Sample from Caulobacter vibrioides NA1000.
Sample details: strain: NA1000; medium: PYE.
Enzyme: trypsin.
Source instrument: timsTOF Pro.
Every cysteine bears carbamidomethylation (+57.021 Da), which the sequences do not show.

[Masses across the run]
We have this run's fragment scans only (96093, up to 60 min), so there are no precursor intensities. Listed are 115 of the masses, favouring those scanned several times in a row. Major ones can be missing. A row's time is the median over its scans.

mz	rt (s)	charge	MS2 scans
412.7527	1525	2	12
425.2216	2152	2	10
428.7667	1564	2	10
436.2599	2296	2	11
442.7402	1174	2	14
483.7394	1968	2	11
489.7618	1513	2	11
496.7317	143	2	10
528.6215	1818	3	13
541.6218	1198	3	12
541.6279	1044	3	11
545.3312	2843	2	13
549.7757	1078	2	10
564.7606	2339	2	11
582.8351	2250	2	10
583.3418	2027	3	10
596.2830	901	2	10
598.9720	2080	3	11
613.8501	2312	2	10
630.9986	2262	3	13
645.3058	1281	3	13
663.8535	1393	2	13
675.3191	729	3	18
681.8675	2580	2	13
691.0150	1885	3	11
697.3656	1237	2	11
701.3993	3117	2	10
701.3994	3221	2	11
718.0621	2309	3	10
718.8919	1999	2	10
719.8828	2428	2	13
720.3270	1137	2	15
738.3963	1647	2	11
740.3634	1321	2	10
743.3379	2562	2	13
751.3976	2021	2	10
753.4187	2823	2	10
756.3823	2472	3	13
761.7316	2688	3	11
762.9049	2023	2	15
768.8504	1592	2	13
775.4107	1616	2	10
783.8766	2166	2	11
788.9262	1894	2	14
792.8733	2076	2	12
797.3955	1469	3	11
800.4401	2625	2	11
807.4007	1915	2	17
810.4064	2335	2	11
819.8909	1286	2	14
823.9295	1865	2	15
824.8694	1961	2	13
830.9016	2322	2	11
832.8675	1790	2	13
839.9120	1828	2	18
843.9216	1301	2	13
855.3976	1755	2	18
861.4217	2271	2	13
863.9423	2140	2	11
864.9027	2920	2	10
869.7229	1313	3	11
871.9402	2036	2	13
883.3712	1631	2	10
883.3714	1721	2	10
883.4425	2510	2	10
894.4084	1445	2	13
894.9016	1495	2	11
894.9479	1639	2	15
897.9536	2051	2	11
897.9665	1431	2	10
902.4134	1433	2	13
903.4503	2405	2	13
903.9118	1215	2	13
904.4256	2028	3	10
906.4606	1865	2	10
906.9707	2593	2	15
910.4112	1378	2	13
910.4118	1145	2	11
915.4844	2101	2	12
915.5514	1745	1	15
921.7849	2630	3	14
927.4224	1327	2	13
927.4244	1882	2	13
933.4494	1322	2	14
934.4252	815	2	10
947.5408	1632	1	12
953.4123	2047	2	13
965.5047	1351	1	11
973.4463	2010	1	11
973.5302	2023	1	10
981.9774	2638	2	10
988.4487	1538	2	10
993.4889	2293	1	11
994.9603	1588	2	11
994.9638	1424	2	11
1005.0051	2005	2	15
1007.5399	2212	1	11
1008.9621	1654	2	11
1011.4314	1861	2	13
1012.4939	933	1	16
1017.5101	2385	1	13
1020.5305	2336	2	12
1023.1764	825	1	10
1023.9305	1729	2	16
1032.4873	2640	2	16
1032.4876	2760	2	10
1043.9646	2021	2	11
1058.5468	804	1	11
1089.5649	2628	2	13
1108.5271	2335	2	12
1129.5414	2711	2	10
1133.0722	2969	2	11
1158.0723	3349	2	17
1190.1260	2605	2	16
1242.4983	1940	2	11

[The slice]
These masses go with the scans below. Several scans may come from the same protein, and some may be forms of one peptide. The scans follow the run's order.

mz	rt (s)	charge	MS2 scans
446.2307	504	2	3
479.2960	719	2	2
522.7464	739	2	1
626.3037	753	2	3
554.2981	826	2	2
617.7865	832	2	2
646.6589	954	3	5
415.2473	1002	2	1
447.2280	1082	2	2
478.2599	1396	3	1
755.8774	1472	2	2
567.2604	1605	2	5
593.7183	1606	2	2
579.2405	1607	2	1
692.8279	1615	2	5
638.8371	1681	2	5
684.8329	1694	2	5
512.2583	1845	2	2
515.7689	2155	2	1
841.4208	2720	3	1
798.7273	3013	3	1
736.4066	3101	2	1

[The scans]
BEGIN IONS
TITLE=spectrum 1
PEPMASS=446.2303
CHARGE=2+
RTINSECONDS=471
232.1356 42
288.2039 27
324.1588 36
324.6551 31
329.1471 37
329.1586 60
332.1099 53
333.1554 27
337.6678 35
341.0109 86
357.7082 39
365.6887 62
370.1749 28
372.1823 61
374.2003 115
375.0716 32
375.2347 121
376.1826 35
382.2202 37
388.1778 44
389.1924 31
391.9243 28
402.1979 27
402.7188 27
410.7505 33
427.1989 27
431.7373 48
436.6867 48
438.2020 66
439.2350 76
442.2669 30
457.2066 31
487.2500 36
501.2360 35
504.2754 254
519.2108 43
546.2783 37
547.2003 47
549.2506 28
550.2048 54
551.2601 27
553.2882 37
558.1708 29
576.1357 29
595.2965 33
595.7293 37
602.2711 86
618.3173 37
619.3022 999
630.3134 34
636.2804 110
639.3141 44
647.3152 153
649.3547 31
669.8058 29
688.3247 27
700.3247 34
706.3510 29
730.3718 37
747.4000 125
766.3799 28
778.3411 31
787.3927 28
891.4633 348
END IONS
Candidate sequences:
1. SGKDESIR (high, 99%)
Annotation:
- y(2), 288.2039
- DES internal, 332.1099
- y(6)-NH3^2, 365.6887
- b(4)-H2O, 370.1749
- y(6)^2, 374.2003
- y(3), 375.2347
- b(4), 388.1778
- y(7)^2, 402.7188
- y(4)-NH3, 487.2500
- y(4), 504.2754
- y(5)-NH3, 602.2711
- y(5), 619.3022
- b(7)-NH3, 700.3247
- y(6)-NH3, 730.3718
- y(6), 747.4000
- y(7)-NH3, 787.3927

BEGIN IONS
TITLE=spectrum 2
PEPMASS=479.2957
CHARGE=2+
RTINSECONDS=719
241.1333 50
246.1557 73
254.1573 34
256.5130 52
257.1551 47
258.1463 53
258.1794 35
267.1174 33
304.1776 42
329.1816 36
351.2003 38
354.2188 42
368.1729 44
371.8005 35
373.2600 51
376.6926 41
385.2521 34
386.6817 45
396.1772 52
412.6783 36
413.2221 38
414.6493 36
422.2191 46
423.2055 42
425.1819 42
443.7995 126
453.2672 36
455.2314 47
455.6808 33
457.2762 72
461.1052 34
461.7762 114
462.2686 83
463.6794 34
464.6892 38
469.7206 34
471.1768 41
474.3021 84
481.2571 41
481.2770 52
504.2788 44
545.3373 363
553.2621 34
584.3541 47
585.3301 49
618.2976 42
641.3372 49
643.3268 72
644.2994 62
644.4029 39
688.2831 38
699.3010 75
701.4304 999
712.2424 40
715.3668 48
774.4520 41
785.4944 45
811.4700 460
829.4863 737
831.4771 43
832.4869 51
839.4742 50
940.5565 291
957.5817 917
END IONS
Candidate sequences:
1. KQGVATVVR (high, 99%)
Annotation:
- GVAT internal, 329.1816
- y(3), 373.2600
- y(4)-NH3, 457.2762
- y(4), 474.3021
- y(5), 545.3373
- b(6), 585.3301
- y(6), 644.4029
- y(7), 701.4304
- y(8)-H2O, 811.4700
- y(8), 829.4863
- precursor, 957.5817

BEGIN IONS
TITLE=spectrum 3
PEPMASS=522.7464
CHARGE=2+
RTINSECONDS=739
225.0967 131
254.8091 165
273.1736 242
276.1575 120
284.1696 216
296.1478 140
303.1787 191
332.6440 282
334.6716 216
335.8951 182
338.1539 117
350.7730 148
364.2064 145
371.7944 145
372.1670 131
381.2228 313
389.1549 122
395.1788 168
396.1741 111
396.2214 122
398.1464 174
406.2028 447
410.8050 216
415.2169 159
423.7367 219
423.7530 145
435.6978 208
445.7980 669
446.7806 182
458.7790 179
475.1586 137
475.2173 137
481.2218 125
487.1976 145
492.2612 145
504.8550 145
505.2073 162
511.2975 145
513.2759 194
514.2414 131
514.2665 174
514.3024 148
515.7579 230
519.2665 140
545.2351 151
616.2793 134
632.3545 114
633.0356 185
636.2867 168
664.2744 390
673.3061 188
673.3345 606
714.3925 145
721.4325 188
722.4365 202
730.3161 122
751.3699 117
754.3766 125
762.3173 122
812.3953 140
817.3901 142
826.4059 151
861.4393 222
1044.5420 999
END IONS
Candidate sequences: no reliable match

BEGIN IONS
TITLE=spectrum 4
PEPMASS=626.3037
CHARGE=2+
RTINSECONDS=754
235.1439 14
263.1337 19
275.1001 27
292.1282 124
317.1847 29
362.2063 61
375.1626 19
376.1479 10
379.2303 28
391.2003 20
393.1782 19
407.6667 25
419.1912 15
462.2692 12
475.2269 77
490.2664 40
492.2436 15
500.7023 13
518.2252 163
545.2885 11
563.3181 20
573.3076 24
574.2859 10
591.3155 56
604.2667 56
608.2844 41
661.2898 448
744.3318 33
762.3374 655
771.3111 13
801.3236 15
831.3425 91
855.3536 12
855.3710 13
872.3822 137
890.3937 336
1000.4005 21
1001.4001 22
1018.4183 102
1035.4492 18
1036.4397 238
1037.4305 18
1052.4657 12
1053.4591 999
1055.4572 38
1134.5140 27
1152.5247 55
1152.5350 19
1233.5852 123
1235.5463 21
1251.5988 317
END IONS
Candidate sequences:
1. VVYQTGENGER (high, 99%)
Annotation:
- YQ internal, 292.1282
- b(3), 362.2063
- VYQ internal, 391.2003
- YQT internal, 393.1782
- a(4), 462.2692
- y(4), 475.2269
- b(4), 490.2664
- VYQT internal, 492.2436
- y(9)-H2O^2, 518.2252
- a(5), 563.3181
- b(5)-H2O, 573.3076
- b(5)-NH3, 574.2859
- b(5), 591.3155
- y(5), 604.2667
- y(6), 661.2898
- y(7)-H2O, 744.3318
- y(7), 762.3374
- y(8)-H2O, 872.3822
- y(8), 890.3937
- y(9)-H2O, 1035.4492
- y(9)-NH3, 1036.4397
- y(9), 1053.4591
- y(10)-H2O, 1134.5140
- y(10), 1152.5247
- precursor, 1251.5988

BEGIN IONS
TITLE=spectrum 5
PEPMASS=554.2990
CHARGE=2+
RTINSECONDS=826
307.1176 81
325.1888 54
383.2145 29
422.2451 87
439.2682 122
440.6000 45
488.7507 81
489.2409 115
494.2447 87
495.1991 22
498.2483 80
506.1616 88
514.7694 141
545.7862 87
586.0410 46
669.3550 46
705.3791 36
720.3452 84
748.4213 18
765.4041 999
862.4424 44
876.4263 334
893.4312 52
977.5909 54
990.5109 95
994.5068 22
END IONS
Candidate sequences:
1. LTQPIGDHAR (high, 99%)
Annotation:
- b(3)-H2O, 325.1888
- y(3), 383.2145
- b(4)-H2O, 422.2451
- y(9)-H2O^2, 488.7507
- y(9)-NH3^2, 489.2409
- y(4), 498.2483
- precursor-NH3^2, 545.7862
- y(7), 765.4041
- b(8), 862.4424
- y(8)-NH3, 876.4263
- y(9), 994.5068

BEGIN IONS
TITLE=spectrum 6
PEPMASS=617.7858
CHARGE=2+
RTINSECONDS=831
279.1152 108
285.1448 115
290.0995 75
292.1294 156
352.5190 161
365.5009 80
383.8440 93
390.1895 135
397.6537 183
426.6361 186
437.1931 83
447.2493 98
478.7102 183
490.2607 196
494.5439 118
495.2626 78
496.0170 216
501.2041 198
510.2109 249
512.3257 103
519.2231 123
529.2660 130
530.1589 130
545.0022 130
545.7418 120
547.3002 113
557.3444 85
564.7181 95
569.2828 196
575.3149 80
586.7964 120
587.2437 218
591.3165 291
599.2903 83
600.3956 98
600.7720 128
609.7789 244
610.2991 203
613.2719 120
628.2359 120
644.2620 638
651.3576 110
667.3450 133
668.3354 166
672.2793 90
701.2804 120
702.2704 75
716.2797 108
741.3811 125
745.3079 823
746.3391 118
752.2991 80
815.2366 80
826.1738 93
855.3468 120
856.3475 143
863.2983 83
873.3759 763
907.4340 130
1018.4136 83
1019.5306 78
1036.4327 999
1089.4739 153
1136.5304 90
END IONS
Compared with scan 4, this peptide measures about 17.04 Da lighter. The peaks in common include scan 4's b(4) and b(5). Moved by the same mass: scan 4's y(5) to 587.2437, y(6) to 644.2620, y(7) to 745.3079, y(8) to 873.3759, y(9) to 1036.4327.
Candidate sequences:
1. VVYQTGEN[Ammonia-loss]GER (medium, 70%)
2. anything else (very low, 30%)
Annotation:
- YQ internal, 292.1294
- y(8)^2, 437.1931
- b(4), 490.2607
- y(9)-NH3^2, 510.2109
- y(5), 587.2437
- b(5), 591.3165
- y(6), 644.2620
- y(7), 745.3079
- y(8)-H2O, 855.3468
- y(8)-NH3, 856.3475
- y(8), 873.3759
- y(9)-H2O, 1018.4136
- y(9), 1036.4327

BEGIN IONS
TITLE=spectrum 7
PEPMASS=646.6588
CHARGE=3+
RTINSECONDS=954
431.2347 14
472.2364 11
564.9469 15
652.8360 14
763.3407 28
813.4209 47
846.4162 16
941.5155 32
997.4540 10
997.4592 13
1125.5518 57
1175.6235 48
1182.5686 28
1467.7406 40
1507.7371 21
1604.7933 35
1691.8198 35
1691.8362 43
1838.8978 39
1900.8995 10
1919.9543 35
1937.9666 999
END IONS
Candidate sequences:
1. VFSHYEPHKGPIDQQR (high, 99%)
Annotation:
- y(3), 431.2347
- y(11)^2, 652.8360
- b(6), 763.3407
- y(7), 813.4209
- y(14)^2, 846.4162
- y(8), 941.5155
- b(8), 997.4540
- b(9), 1125.5518
- y(10), 1175.6235
- b(10), 1182.5686
- y(12), 1467.7406
- b(13), 1507.7371
- y(13), 1604.7933
- y(14), 1691.8198
- y(15), 1838.8978
- precursor, 1937.9666

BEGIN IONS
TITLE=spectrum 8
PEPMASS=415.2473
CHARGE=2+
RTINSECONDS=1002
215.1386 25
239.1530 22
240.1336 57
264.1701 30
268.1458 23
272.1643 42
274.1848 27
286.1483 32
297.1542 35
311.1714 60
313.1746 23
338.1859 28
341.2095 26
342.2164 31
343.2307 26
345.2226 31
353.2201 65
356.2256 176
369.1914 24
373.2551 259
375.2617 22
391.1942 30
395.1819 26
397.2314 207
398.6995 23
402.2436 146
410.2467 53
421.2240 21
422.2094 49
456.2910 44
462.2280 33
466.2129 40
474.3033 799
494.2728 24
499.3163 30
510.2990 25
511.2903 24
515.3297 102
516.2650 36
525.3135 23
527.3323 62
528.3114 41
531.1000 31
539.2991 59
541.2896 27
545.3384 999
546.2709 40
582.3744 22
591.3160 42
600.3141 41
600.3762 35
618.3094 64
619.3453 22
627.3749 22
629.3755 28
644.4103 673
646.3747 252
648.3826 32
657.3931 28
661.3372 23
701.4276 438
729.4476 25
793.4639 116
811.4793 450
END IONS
Compared with scan 2, this peptide measures about 128.10 Da lighter. Shared peaks include that scan's y(3), y(4), y(5), y(6) and y(7).
Candidate sequences:
1. QGVATVVR (high, 99%)
Annotation:
- y(5)-H2O^2, 264.1701
- y(2), 274.1848
- b(4)-H2O, 338.1859
- y(7)-H2O^2, 342.2164
- y(3)-NH3, 356.2256
- y(3), 373.2551
- y(4)-H2O, 456.2910
- y(4), 474.3033
- y(5)-H2O, 527.3323
- y(5)-NH3, 528.3114
- y(5), 545.3384
- y(6)-NH3, 627.3749
- y(6), 644.4103
- y(7), 701.4276

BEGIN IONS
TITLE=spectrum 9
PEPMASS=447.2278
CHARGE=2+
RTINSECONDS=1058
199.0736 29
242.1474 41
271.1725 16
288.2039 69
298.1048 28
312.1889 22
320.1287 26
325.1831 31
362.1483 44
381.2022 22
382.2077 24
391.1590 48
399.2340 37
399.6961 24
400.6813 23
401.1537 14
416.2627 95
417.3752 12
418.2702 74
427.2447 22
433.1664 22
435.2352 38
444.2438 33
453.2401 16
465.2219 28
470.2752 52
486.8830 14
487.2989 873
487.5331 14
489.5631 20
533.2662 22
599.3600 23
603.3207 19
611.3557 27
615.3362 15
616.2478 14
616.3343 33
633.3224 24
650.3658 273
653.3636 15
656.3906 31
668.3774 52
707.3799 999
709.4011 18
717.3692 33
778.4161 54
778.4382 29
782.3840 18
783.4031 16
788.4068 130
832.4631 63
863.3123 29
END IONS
Candidate sequences:
1. DAGYAQIR (high, 99%)
Annotation:
- y(2)-NH3, 271.1725
- y(2), 288.2039
- y(7)-NH3^2, 381.2022
- y(3)-NH3, 399.2340
- y(3), 416.2627
- y(4)-NH3, 470.2752
- y(4), 487.2989
- y(5), 650.3658
- y(6), 707.3799
- y(7), 778.4161

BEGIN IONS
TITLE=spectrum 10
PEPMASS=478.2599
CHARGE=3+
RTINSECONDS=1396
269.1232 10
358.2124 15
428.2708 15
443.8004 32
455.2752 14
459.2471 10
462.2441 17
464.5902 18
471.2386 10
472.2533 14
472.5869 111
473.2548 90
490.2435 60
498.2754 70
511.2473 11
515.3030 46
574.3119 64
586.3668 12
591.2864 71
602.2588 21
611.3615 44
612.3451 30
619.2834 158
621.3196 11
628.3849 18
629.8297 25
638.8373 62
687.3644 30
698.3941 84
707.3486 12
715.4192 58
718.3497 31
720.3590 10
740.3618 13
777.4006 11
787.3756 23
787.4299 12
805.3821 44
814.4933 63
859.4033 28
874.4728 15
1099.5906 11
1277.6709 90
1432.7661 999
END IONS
Candidate sequences:
1. REGFEVSISRPR (high, 99%)
Annotation:
- b(2)-NH3, 269.1232
- y(6)^2, 358.2124
- y(3), 428.2708
- a(4), 462.2441
- precursor-H2O^3, 472.2533
- precursor-NH3^3, 472.5869
- b(4), 490.2435
- y(4)-NH3, 498.2754
- y(4), 515.3030
- y(10)^2, 574.3119
- a(5), 591.2864
- b(5)-NH3, 602.2588
- y(5)-NH3, 611.3615
- b(5), 619.2834
- b(11)-NH3^2, 621.3196
- y(5), 628.3849
- b(11)^2, 629.8297
- y(11)^2, 638.8373
- y(6)-NH3, 698.3941
- y(6), 715.4192
- b(6), 718.3497
- b(7)-H2O, 787.3756
- b(7), 805.3821
- y(7), 814.4933
- precursor, 1432.7661

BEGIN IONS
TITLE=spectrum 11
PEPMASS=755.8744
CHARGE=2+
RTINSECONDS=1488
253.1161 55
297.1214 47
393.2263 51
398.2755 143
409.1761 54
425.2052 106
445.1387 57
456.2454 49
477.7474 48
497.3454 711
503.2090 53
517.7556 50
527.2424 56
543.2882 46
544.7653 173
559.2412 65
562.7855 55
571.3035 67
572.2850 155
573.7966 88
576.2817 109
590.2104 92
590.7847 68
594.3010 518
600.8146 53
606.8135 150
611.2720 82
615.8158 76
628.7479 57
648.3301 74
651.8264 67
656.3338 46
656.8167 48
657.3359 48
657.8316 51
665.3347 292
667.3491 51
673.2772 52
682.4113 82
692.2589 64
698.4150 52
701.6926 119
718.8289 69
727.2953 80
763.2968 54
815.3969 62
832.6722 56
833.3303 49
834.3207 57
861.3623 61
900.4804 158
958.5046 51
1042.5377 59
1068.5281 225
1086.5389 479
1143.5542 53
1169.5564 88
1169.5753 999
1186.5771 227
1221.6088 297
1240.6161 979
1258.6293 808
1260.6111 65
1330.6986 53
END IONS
Candidate sequences:
1. KGVLVSNSDGETAAY (high, 99%)
Annotation:
- y(2), 253.1161
- b(8)^2, 393.2263
- b(4), 398.2755
- y(4), 425.2052
- b(5), 497.3454
- b(12)^2, 594.3010
- y(6), 611.2720
- b(14)-H2O^2, 656.3338
- b(14)-NH3^2, 656.8167
- b(14)^2, 665.3347
- b(7), 698.4150
- b(9), 900.4804
- b(11)-H2O, 1068.5281
- b(11), 1086.5389
- b(12)-H2O, 1169.5753
- b(13)-H2O, 1240.6161
- b(13), 1258.6293

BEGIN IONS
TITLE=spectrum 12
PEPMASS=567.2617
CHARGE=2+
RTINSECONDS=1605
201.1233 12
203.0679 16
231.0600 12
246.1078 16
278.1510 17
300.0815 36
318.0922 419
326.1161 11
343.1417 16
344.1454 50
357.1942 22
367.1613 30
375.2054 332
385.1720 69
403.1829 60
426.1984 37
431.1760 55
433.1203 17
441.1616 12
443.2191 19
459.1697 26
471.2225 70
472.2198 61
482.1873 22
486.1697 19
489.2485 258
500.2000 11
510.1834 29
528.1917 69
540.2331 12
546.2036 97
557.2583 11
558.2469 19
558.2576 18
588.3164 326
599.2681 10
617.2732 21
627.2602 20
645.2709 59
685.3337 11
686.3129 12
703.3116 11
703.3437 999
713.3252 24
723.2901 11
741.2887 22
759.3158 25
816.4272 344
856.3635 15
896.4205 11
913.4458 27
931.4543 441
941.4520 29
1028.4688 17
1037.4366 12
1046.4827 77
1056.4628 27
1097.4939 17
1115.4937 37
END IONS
Candidate sequences:
1. SDDLDVNPMK (high, 99%)
Annotation:
- b(2), 203.0679
- DD internal, 231.0600
- y(2), 278.1510
- b(3)-H2O, 300.0815
- b(3), 318.0922
- NPM internal, 343.1417
- DDL internal, 344.1454
- y(3)-H2O, 357.1942
- y(3), 375.2054
- a(4), 403.1829
- DVNP internal, 426.1984
- b(4), 431.1760
- DDLD internal, 459.1697
- y(4)-NH3, 472.2198
- y(4), 489.2485
- b(5)-H2O, 528.1917
- b(5), 546.2036
- precursor-H2O^2, 558.2576
- y(5), 588.3164
- a(6), 617.2732
- b(6)-H2O, 627.2602
- b(6), 645.2709
- y(6)-H2O, 685.3337
- y(6)-NH3, 686.3129
- y(6), 703.3437
- b(7), 759.3158
- y(7), 816.4272
- b(8), 856.3635
- y(8)-H2O, 913.4458
- y(8), 931.4543
- y(9)-H2O, 1028.4688
- y(9), 1046.4827

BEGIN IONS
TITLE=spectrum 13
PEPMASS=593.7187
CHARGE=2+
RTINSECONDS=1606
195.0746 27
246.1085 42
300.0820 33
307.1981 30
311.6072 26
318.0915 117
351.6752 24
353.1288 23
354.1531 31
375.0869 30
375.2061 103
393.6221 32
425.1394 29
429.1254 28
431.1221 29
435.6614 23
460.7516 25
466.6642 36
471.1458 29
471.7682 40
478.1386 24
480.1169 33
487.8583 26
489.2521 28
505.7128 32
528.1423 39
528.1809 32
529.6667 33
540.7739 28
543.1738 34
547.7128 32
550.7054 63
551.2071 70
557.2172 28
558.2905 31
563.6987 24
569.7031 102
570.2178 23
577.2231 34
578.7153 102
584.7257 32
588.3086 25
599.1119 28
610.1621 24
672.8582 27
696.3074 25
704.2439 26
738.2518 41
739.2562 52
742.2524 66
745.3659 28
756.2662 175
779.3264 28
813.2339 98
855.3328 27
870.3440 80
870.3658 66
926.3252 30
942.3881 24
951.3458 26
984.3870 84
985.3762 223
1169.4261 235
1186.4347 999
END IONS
Candidate sequences:
1. SDDLDVNPMK plus an iron(III) ion in place of three protons (+52.911 Da), site not determined (low, 40%)
2. anything else (low, 60%)
Annotation:
- b(3)-H2O, 300.0820
- b(3), 318.0915
- y(3), 375.2061
- y(4), 489.2521
- y(5), 588.3086
- b(5), 599.1119
- y(6)-H2O, 738.2518
- y(6), 756.2662

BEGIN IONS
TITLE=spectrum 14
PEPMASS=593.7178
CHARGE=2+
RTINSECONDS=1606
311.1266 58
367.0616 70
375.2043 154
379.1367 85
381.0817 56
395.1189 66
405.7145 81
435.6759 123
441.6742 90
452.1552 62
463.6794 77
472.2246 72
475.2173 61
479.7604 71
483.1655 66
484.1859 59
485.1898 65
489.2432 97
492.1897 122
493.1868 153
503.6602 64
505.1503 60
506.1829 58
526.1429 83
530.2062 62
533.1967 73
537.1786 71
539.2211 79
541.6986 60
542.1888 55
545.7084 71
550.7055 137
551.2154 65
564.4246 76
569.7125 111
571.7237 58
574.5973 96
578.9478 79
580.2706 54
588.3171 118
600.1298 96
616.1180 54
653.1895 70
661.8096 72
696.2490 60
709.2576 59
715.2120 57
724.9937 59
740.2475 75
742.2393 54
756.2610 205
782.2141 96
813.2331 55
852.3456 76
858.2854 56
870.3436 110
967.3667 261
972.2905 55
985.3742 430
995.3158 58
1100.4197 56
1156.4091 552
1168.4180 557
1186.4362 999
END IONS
Candidate sequences:
1. SDDLDVNPMK plus an iron(III) ion in place of three protons (+52.911 Da), site not determined (low, 40%)
2. anything else (low, 60%)
Annotation:
- y(3), 375.2043
- y(4)-NH3, 472.2246
- y(4), 489.2432
- y(5), 588.3171
- y(6), 756.2610

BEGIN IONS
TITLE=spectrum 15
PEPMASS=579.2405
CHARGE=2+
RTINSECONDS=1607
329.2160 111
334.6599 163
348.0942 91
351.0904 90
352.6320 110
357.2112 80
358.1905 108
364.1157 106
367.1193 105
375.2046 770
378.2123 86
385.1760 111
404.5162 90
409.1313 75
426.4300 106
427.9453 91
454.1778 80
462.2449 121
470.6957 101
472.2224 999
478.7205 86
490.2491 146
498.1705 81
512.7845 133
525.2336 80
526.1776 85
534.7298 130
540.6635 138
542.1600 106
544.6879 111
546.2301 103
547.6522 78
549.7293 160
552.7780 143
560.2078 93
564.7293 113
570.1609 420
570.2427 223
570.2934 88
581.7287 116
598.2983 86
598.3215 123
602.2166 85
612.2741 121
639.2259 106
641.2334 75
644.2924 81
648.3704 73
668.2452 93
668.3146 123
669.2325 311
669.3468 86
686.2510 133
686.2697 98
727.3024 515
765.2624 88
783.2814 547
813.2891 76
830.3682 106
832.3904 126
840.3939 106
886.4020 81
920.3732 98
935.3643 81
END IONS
Compared with scan 12, the neutral mass is about 23.96 Da heavier. Shared peaks include scan 12's y(3). Moved by the same mass: that scan's b(5) to 570.1609, b(6) to 669.2325, b(7) to 783.2814, y(6) to 727.3024, y(7) to 840.3939.
Candidate sequences:
1. SDDLDVNPMK and an aluminium ion in place of three protons (+23.958 Da), position not fixed by the fragments (fairly high, 90%)
Annotation:
- y(3), 375.2046
- y(4)-NH3, 472.2224
- b(5), 570.1609
- precursor-H2O^2, 570.2427
- a(6), 641.2334
- b(6), 669.2325
- y(6), 727.3024
- b(7)-H2O, 765.2624
- b(7), 783.2814
- y(7), 840.3939

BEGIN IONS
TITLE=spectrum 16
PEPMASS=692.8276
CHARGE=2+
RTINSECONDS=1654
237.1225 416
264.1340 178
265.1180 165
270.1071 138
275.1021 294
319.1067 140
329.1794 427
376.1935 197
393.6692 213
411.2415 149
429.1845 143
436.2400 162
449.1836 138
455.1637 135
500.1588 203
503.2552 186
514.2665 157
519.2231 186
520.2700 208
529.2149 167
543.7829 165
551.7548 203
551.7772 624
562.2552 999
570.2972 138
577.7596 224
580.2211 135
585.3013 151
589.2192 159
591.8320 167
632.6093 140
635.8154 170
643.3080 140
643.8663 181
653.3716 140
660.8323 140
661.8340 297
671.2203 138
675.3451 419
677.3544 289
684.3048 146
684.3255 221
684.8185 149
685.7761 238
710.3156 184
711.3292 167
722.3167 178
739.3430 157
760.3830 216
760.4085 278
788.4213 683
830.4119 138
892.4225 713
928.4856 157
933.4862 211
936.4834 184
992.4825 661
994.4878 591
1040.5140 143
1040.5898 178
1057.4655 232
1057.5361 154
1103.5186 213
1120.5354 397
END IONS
Candidate sequences:
1. TYQGM[Oxidation]IIGENSR (high, 99%)
Annotation:
- a(2), 237.1225
- b(2), 265.1180
- y(3), 376.1935
- y(5), 562.2552
- precursor-CH4SO^2, 660.8323
- y(6), 675.3451
- precursor-NH3^2, 684.3255
- b(6), 710.3156
- y(7), 788.4213
- y(9)-CH4SO, 928.4856
- y(9), 992.4825
- y(10)-NH3, 1103.5186
- y(10), 1120.5354

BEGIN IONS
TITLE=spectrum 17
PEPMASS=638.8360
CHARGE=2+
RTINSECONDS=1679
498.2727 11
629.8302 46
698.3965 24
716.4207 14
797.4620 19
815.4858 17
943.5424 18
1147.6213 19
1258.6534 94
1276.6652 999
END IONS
Candidate sequences:
1. EGFEVSISRPR (low, 60%)
2. anything else (low, 40%)
Annotation:
- y(4)-NH3, 498.2727
- precursor-H2O^2, 629.8302
- y(6)-NH3, 698.3965
- y(7)-NH3, 797.4620
- y(8), 943.5424
- y(10), 1147.6213
- precursor, 1276.6652

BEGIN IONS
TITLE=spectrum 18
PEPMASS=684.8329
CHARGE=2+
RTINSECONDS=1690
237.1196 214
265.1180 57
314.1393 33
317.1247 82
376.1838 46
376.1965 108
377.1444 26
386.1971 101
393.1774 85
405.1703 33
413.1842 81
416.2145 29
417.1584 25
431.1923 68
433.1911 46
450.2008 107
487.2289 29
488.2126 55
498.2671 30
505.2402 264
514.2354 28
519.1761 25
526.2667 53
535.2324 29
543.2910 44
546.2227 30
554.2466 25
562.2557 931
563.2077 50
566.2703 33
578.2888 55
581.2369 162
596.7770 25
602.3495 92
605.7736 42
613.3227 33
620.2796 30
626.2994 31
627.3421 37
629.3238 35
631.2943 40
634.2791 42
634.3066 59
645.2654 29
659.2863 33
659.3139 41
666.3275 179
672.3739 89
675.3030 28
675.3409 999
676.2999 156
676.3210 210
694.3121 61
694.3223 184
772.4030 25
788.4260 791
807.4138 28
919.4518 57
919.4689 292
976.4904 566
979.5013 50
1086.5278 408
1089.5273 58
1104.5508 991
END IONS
Against scan 16, this peptide measures about 15.99 Da lighter. The peaks in common include scan 16's b(2), y(3), y(5), y(6) and y(7). Moved by the same mass: that scan's b(6) to 694.3223, y(9) to 976.4904, y(10) to 1104.5508.
Candidate sequences:
1. TYQGMIIGENSR (high, 99%)
Annotation:
- a(2), 237.1196
- b(2), 265.1180
- y(3), 376.1965
- y(7)-NH3^2, 386.1971
- b(3), 393.1774
- b(4), 450.2008
- y(4)-H2O, 487.2289
- y(4)-NH3, 488.2126
- y(4), 505.2402
- y(5), 562.2557
- b(5), 581.2369
- y(11)^2, 634.3066
- a(6), 666.3275
- y(6), 675.3409
- precursor-NH3^2, 676.3210
- b(6), 694.3223
- y(7), 788.4260
- b(7), 807.4138
- y(8), 919.4689
- y(9), 976.4904
- y(10)-H2O, 1086.5278
- y(10), 1104.5508

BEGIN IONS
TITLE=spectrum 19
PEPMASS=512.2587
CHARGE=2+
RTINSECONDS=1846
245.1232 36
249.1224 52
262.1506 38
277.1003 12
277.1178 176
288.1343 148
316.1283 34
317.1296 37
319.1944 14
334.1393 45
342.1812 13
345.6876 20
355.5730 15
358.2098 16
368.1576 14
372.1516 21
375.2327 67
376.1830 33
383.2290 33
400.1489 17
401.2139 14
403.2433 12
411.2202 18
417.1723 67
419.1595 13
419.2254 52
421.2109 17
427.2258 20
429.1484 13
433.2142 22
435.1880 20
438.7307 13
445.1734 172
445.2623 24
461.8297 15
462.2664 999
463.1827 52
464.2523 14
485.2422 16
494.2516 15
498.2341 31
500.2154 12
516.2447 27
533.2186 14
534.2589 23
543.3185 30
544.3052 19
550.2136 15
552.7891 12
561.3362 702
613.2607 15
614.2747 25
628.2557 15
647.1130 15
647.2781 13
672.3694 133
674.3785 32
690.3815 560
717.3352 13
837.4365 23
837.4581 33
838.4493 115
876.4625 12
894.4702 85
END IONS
Candidate sequences:
1. EGFEVSISR (high, 99%)
Annotation:
- y(2)-NH3, 245.1232
- FE-CO internal, 249.1224
- y(2), 262.1506
- FE internal, 277.1178
- b(3)-H2O, 316.1283
- b(3), 334.1393
- y(6)^2, 345.6876
- y(3)-NH3, 358.2098
- y(3), 375.2327
- FEV internal, 376.1830
- y(7)^2, 419.2254
- a(4), 435.1880
- y(8)-H2O^2, 438.7307
- b(4)-H2O, 445.1734
- y(4), 462.2664
- b(4), 463.1827
- y(5)-H2O, 543.3185
- y(5)-NH3, 544.3052
- y(5), 561.3362
- y(6)-H2O, 672.3694
- y(6), 690.3815
- y(7), 837.4365
- y(8)-H2O, 876.4625
- y(8), 894.4702

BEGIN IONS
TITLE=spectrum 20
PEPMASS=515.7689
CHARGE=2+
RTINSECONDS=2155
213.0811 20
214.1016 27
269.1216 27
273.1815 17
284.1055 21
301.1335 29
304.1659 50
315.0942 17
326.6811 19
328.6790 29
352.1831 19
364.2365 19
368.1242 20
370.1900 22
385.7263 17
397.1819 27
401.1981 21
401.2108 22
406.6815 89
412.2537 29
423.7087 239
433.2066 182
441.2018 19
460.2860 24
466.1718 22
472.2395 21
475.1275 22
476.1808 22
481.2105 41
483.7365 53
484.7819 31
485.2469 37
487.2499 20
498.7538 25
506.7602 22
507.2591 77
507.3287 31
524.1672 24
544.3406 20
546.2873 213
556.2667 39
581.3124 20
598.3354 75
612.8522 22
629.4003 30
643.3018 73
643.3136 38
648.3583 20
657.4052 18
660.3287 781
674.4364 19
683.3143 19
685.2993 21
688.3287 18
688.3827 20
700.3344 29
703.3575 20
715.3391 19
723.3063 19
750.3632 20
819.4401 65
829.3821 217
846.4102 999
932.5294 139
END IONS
Candidate sequences:
1. ALWNLEER (high, 99%)
Annotation:
- y(2), 304.1659
- y(6)^2, 423.7087
- y(3), 433.2066
- b(4), 485.2469
- precursor-H2O^2, 506.7602
- precursor-NH3^2, 507.2591
- y(4), 546.2873
- b(5)-NH3, 581.3124
- b(5), 598.3354
- y(5)-NH3, 643.3018
- y(5), 660.3287
- y(6)-NH3, 829.3821
- y(6), 846.4102

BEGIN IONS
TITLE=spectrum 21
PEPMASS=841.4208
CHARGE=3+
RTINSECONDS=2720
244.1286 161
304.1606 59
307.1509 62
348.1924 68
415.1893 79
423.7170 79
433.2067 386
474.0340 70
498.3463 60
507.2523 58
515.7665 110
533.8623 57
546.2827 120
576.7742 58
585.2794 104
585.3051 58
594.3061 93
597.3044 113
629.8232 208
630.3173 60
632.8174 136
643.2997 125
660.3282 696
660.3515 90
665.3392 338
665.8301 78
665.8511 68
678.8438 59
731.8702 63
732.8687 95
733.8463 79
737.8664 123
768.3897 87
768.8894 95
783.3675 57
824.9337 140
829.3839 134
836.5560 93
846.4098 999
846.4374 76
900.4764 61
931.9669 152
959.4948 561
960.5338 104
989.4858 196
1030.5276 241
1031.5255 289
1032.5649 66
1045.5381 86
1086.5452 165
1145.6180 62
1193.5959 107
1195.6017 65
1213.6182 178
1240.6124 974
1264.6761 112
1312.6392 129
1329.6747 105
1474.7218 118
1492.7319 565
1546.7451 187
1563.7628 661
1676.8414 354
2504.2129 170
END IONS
Compared with scan 11, the neutral mass is about 1011.51 Da heavier. The peaks in common include that scan's b(9), b(11), b(12)^2 and b(14)^2.
Candidate sequences:
1. KGVLVSNSDGETAAYALWNLEER (high, 99%)
Annotation:
- TAA internal, 244.1286
- y(2), 304.1606
- YAL internal, 348.1924
- y(3)-H2O, 415.1893
- y(6)^2, 423.7170
- y(3), 433.2067
- y(8)-NH3^2, 507.2523
- y(8)^2, 515.7665
- y(4), 546.2827
- b(12)-H2O^2, 585.3051
- b(12)^2, 594.3061
- y(9)^2, 597.3044
- b(13)^2, 629.8232
- y(10)^2, 632.8174
- y(5)-NH3, 643.2997
- y(5), 660.3282
- b(14)^2, 665.3392
- b(15)-H2O^2, 737.8664
- y(6)-NH3, 829.3839
- y(6), 846.4098
- b(9), 900.4764
- b(18)^2, 931.9669
- y(7), 959.4948
- y(8), 1030.5276
- y(8)+i, 1031.5255
- b(20)^2, 1045.5381
- b(11), 1086.5452
- y(9), 1193.5959
- b(13)-H2O, 1240.6124
- b(14)-NH3, 1312.6392
- b(14), 1329.6747
- b(15)-H2O, 1474.7218
- b(15), 1492.7319
- b(16)-NH3, 1546.7451
- b(16), 1563.7628
- b(17), 1676.8414

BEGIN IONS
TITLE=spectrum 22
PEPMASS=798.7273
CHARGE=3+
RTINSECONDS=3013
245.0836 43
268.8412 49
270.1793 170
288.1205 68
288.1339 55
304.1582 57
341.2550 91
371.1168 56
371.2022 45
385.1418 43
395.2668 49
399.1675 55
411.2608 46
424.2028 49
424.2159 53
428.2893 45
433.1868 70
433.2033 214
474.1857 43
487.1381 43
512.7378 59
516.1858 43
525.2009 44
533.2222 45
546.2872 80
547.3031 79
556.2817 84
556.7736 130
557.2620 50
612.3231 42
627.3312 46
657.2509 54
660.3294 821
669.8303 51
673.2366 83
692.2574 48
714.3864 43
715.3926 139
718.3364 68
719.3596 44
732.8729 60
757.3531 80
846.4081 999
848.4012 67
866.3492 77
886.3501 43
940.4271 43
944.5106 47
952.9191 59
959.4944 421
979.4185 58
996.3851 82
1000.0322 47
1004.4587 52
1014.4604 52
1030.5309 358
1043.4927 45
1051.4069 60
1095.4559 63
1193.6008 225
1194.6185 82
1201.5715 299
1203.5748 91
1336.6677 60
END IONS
Against scan 21, this peptide measures about 128.08 Da lighter. The peaks in common include that scan's y(2), y(3), y(4), y(5), y(6), y(7), y(8) and y(9). Shifted by that mass: scan 21's b(14) to 1201.5715 (b(13) here).
Candidate sequences:
1. GVLVSNSDGETAAYALWNLEER (fairly high, 90%)
Annotation:
- b(3), 270.1793
- GET internal, 288.1205
- y(2), 304.1582
- y(3), 433.2033
- y(4), 546.2872
- y(5), 660.3294
- y(6), 846.4081
- b(10)-H2O, 940.4271
- y(7), 959.4944
- y(18)-H2O^2, 1004.4587
- y(8), 1030.5309
- y(9), 1193.6008
- b(13), 1201.5715

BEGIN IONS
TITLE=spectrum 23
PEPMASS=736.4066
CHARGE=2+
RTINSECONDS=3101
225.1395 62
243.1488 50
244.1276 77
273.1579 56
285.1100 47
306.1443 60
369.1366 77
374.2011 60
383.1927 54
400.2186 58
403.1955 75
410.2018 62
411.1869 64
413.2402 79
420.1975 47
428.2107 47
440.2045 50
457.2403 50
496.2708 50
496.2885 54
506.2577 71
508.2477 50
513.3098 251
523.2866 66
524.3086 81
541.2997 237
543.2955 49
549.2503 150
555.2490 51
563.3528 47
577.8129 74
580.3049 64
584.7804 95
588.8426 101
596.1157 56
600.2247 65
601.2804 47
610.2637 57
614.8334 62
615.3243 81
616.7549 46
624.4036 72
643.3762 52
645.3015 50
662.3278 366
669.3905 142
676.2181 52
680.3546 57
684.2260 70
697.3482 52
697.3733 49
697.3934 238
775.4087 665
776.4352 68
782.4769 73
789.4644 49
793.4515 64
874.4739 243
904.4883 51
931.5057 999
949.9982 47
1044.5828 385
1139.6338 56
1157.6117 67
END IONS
Candidate sequences:
1. GELQLGVLIENMR (fairly high, 90%)
Annotation:
- a(4), 400.2186
- b(4)-H2O, 410.2018
- b(4)-NH3, 411.1869
- y(3), 420.1975
- b(4), 428.2107
- b(5)-H2O, 523.2866
- b(5), 541.2997
- y(4), 549.2503
- y(10)-H2O^2, 577.8129
- b(6)-H2O, 580.3049
- y(11)^2, 643.3762
- y(5)-NH3, 645.3015
- y(5), 662.3278
- a(7), 669.3905
- b(7)-NH3, 680.3546
- b(7), 697.3934
- y(6), 775.4087
- b(8)-NH3, 793.4515
- y(7), 874.4739
- y(8), 931.5057
- y(9), 1044.5828

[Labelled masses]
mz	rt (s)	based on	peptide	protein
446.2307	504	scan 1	SGKDESIR	bipA
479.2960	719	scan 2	KQGVATVVR	rplB
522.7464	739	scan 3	unassigned	-
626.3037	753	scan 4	VVYQTGENGER	bipA
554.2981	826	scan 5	LTQPIGDHAR	Cyanophycinase (A0A0H3C454)
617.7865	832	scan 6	VVYQTGEN[Ammonia-loss]GER (uncertain)	bipA, if the peptide is right
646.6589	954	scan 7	VFSHYEPHKGPIDQQR	bipA
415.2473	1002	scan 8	QGVATVVR	rplB
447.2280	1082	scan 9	DAGYAQIR	rplB
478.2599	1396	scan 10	REGFEVSISRPR	bipA
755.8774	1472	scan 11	KGVLVSNSDGETAAY	bipA
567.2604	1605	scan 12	SDDLDVNPMK	bipA
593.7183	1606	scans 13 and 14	SDDLDVNPMK with an iron(III) ion in place of three protons (+52.911 Da); the site is not settled (only a guess)	bipA, if the peptide is right
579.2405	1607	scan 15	SDDLDVNPMK + an aluminium ion in place of three protons (+23.958 Da) (site open)	bipA
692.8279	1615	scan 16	TYQGM[Oxidation]IIGENSR	bipA
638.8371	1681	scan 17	EGFEVSISRPR (uncertain)	bipA, if the peptide is right
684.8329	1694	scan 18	TYQGMIIGENSR	bipA
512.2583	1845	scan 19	EGFEVSISR	bipA
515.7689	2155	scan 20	ALWNLEER	bipA
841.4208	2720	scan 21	KGVLVSNSDGETAAYALWNLEER	bipA
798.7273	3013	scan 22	GVLVSNSDGETAAYALWNLEER	bipA
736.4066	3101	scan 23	GELQLGVLIENMR	bipA

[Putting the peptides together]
- Scans 1, 4, 7, 10, 11, 12, 15, 16, 18, 19, 20, 21, 22 and 23: 12 peptides of Large ribosomal subunit assembly factor BipA (bipA, A0A0H3C6J8). These scans cover residues 368-403, 475-513, 524-545 and 555-562 of its 610 residues. Scans 6, 13, 14 and 17 may belong here too.
- Scans 2, 8 and 9: 3 peptides of Large ribosomal subunit protein uL2 (rplB, B8H4D7). These scans cover residues 71-79 and 168-175 of its 279 residues.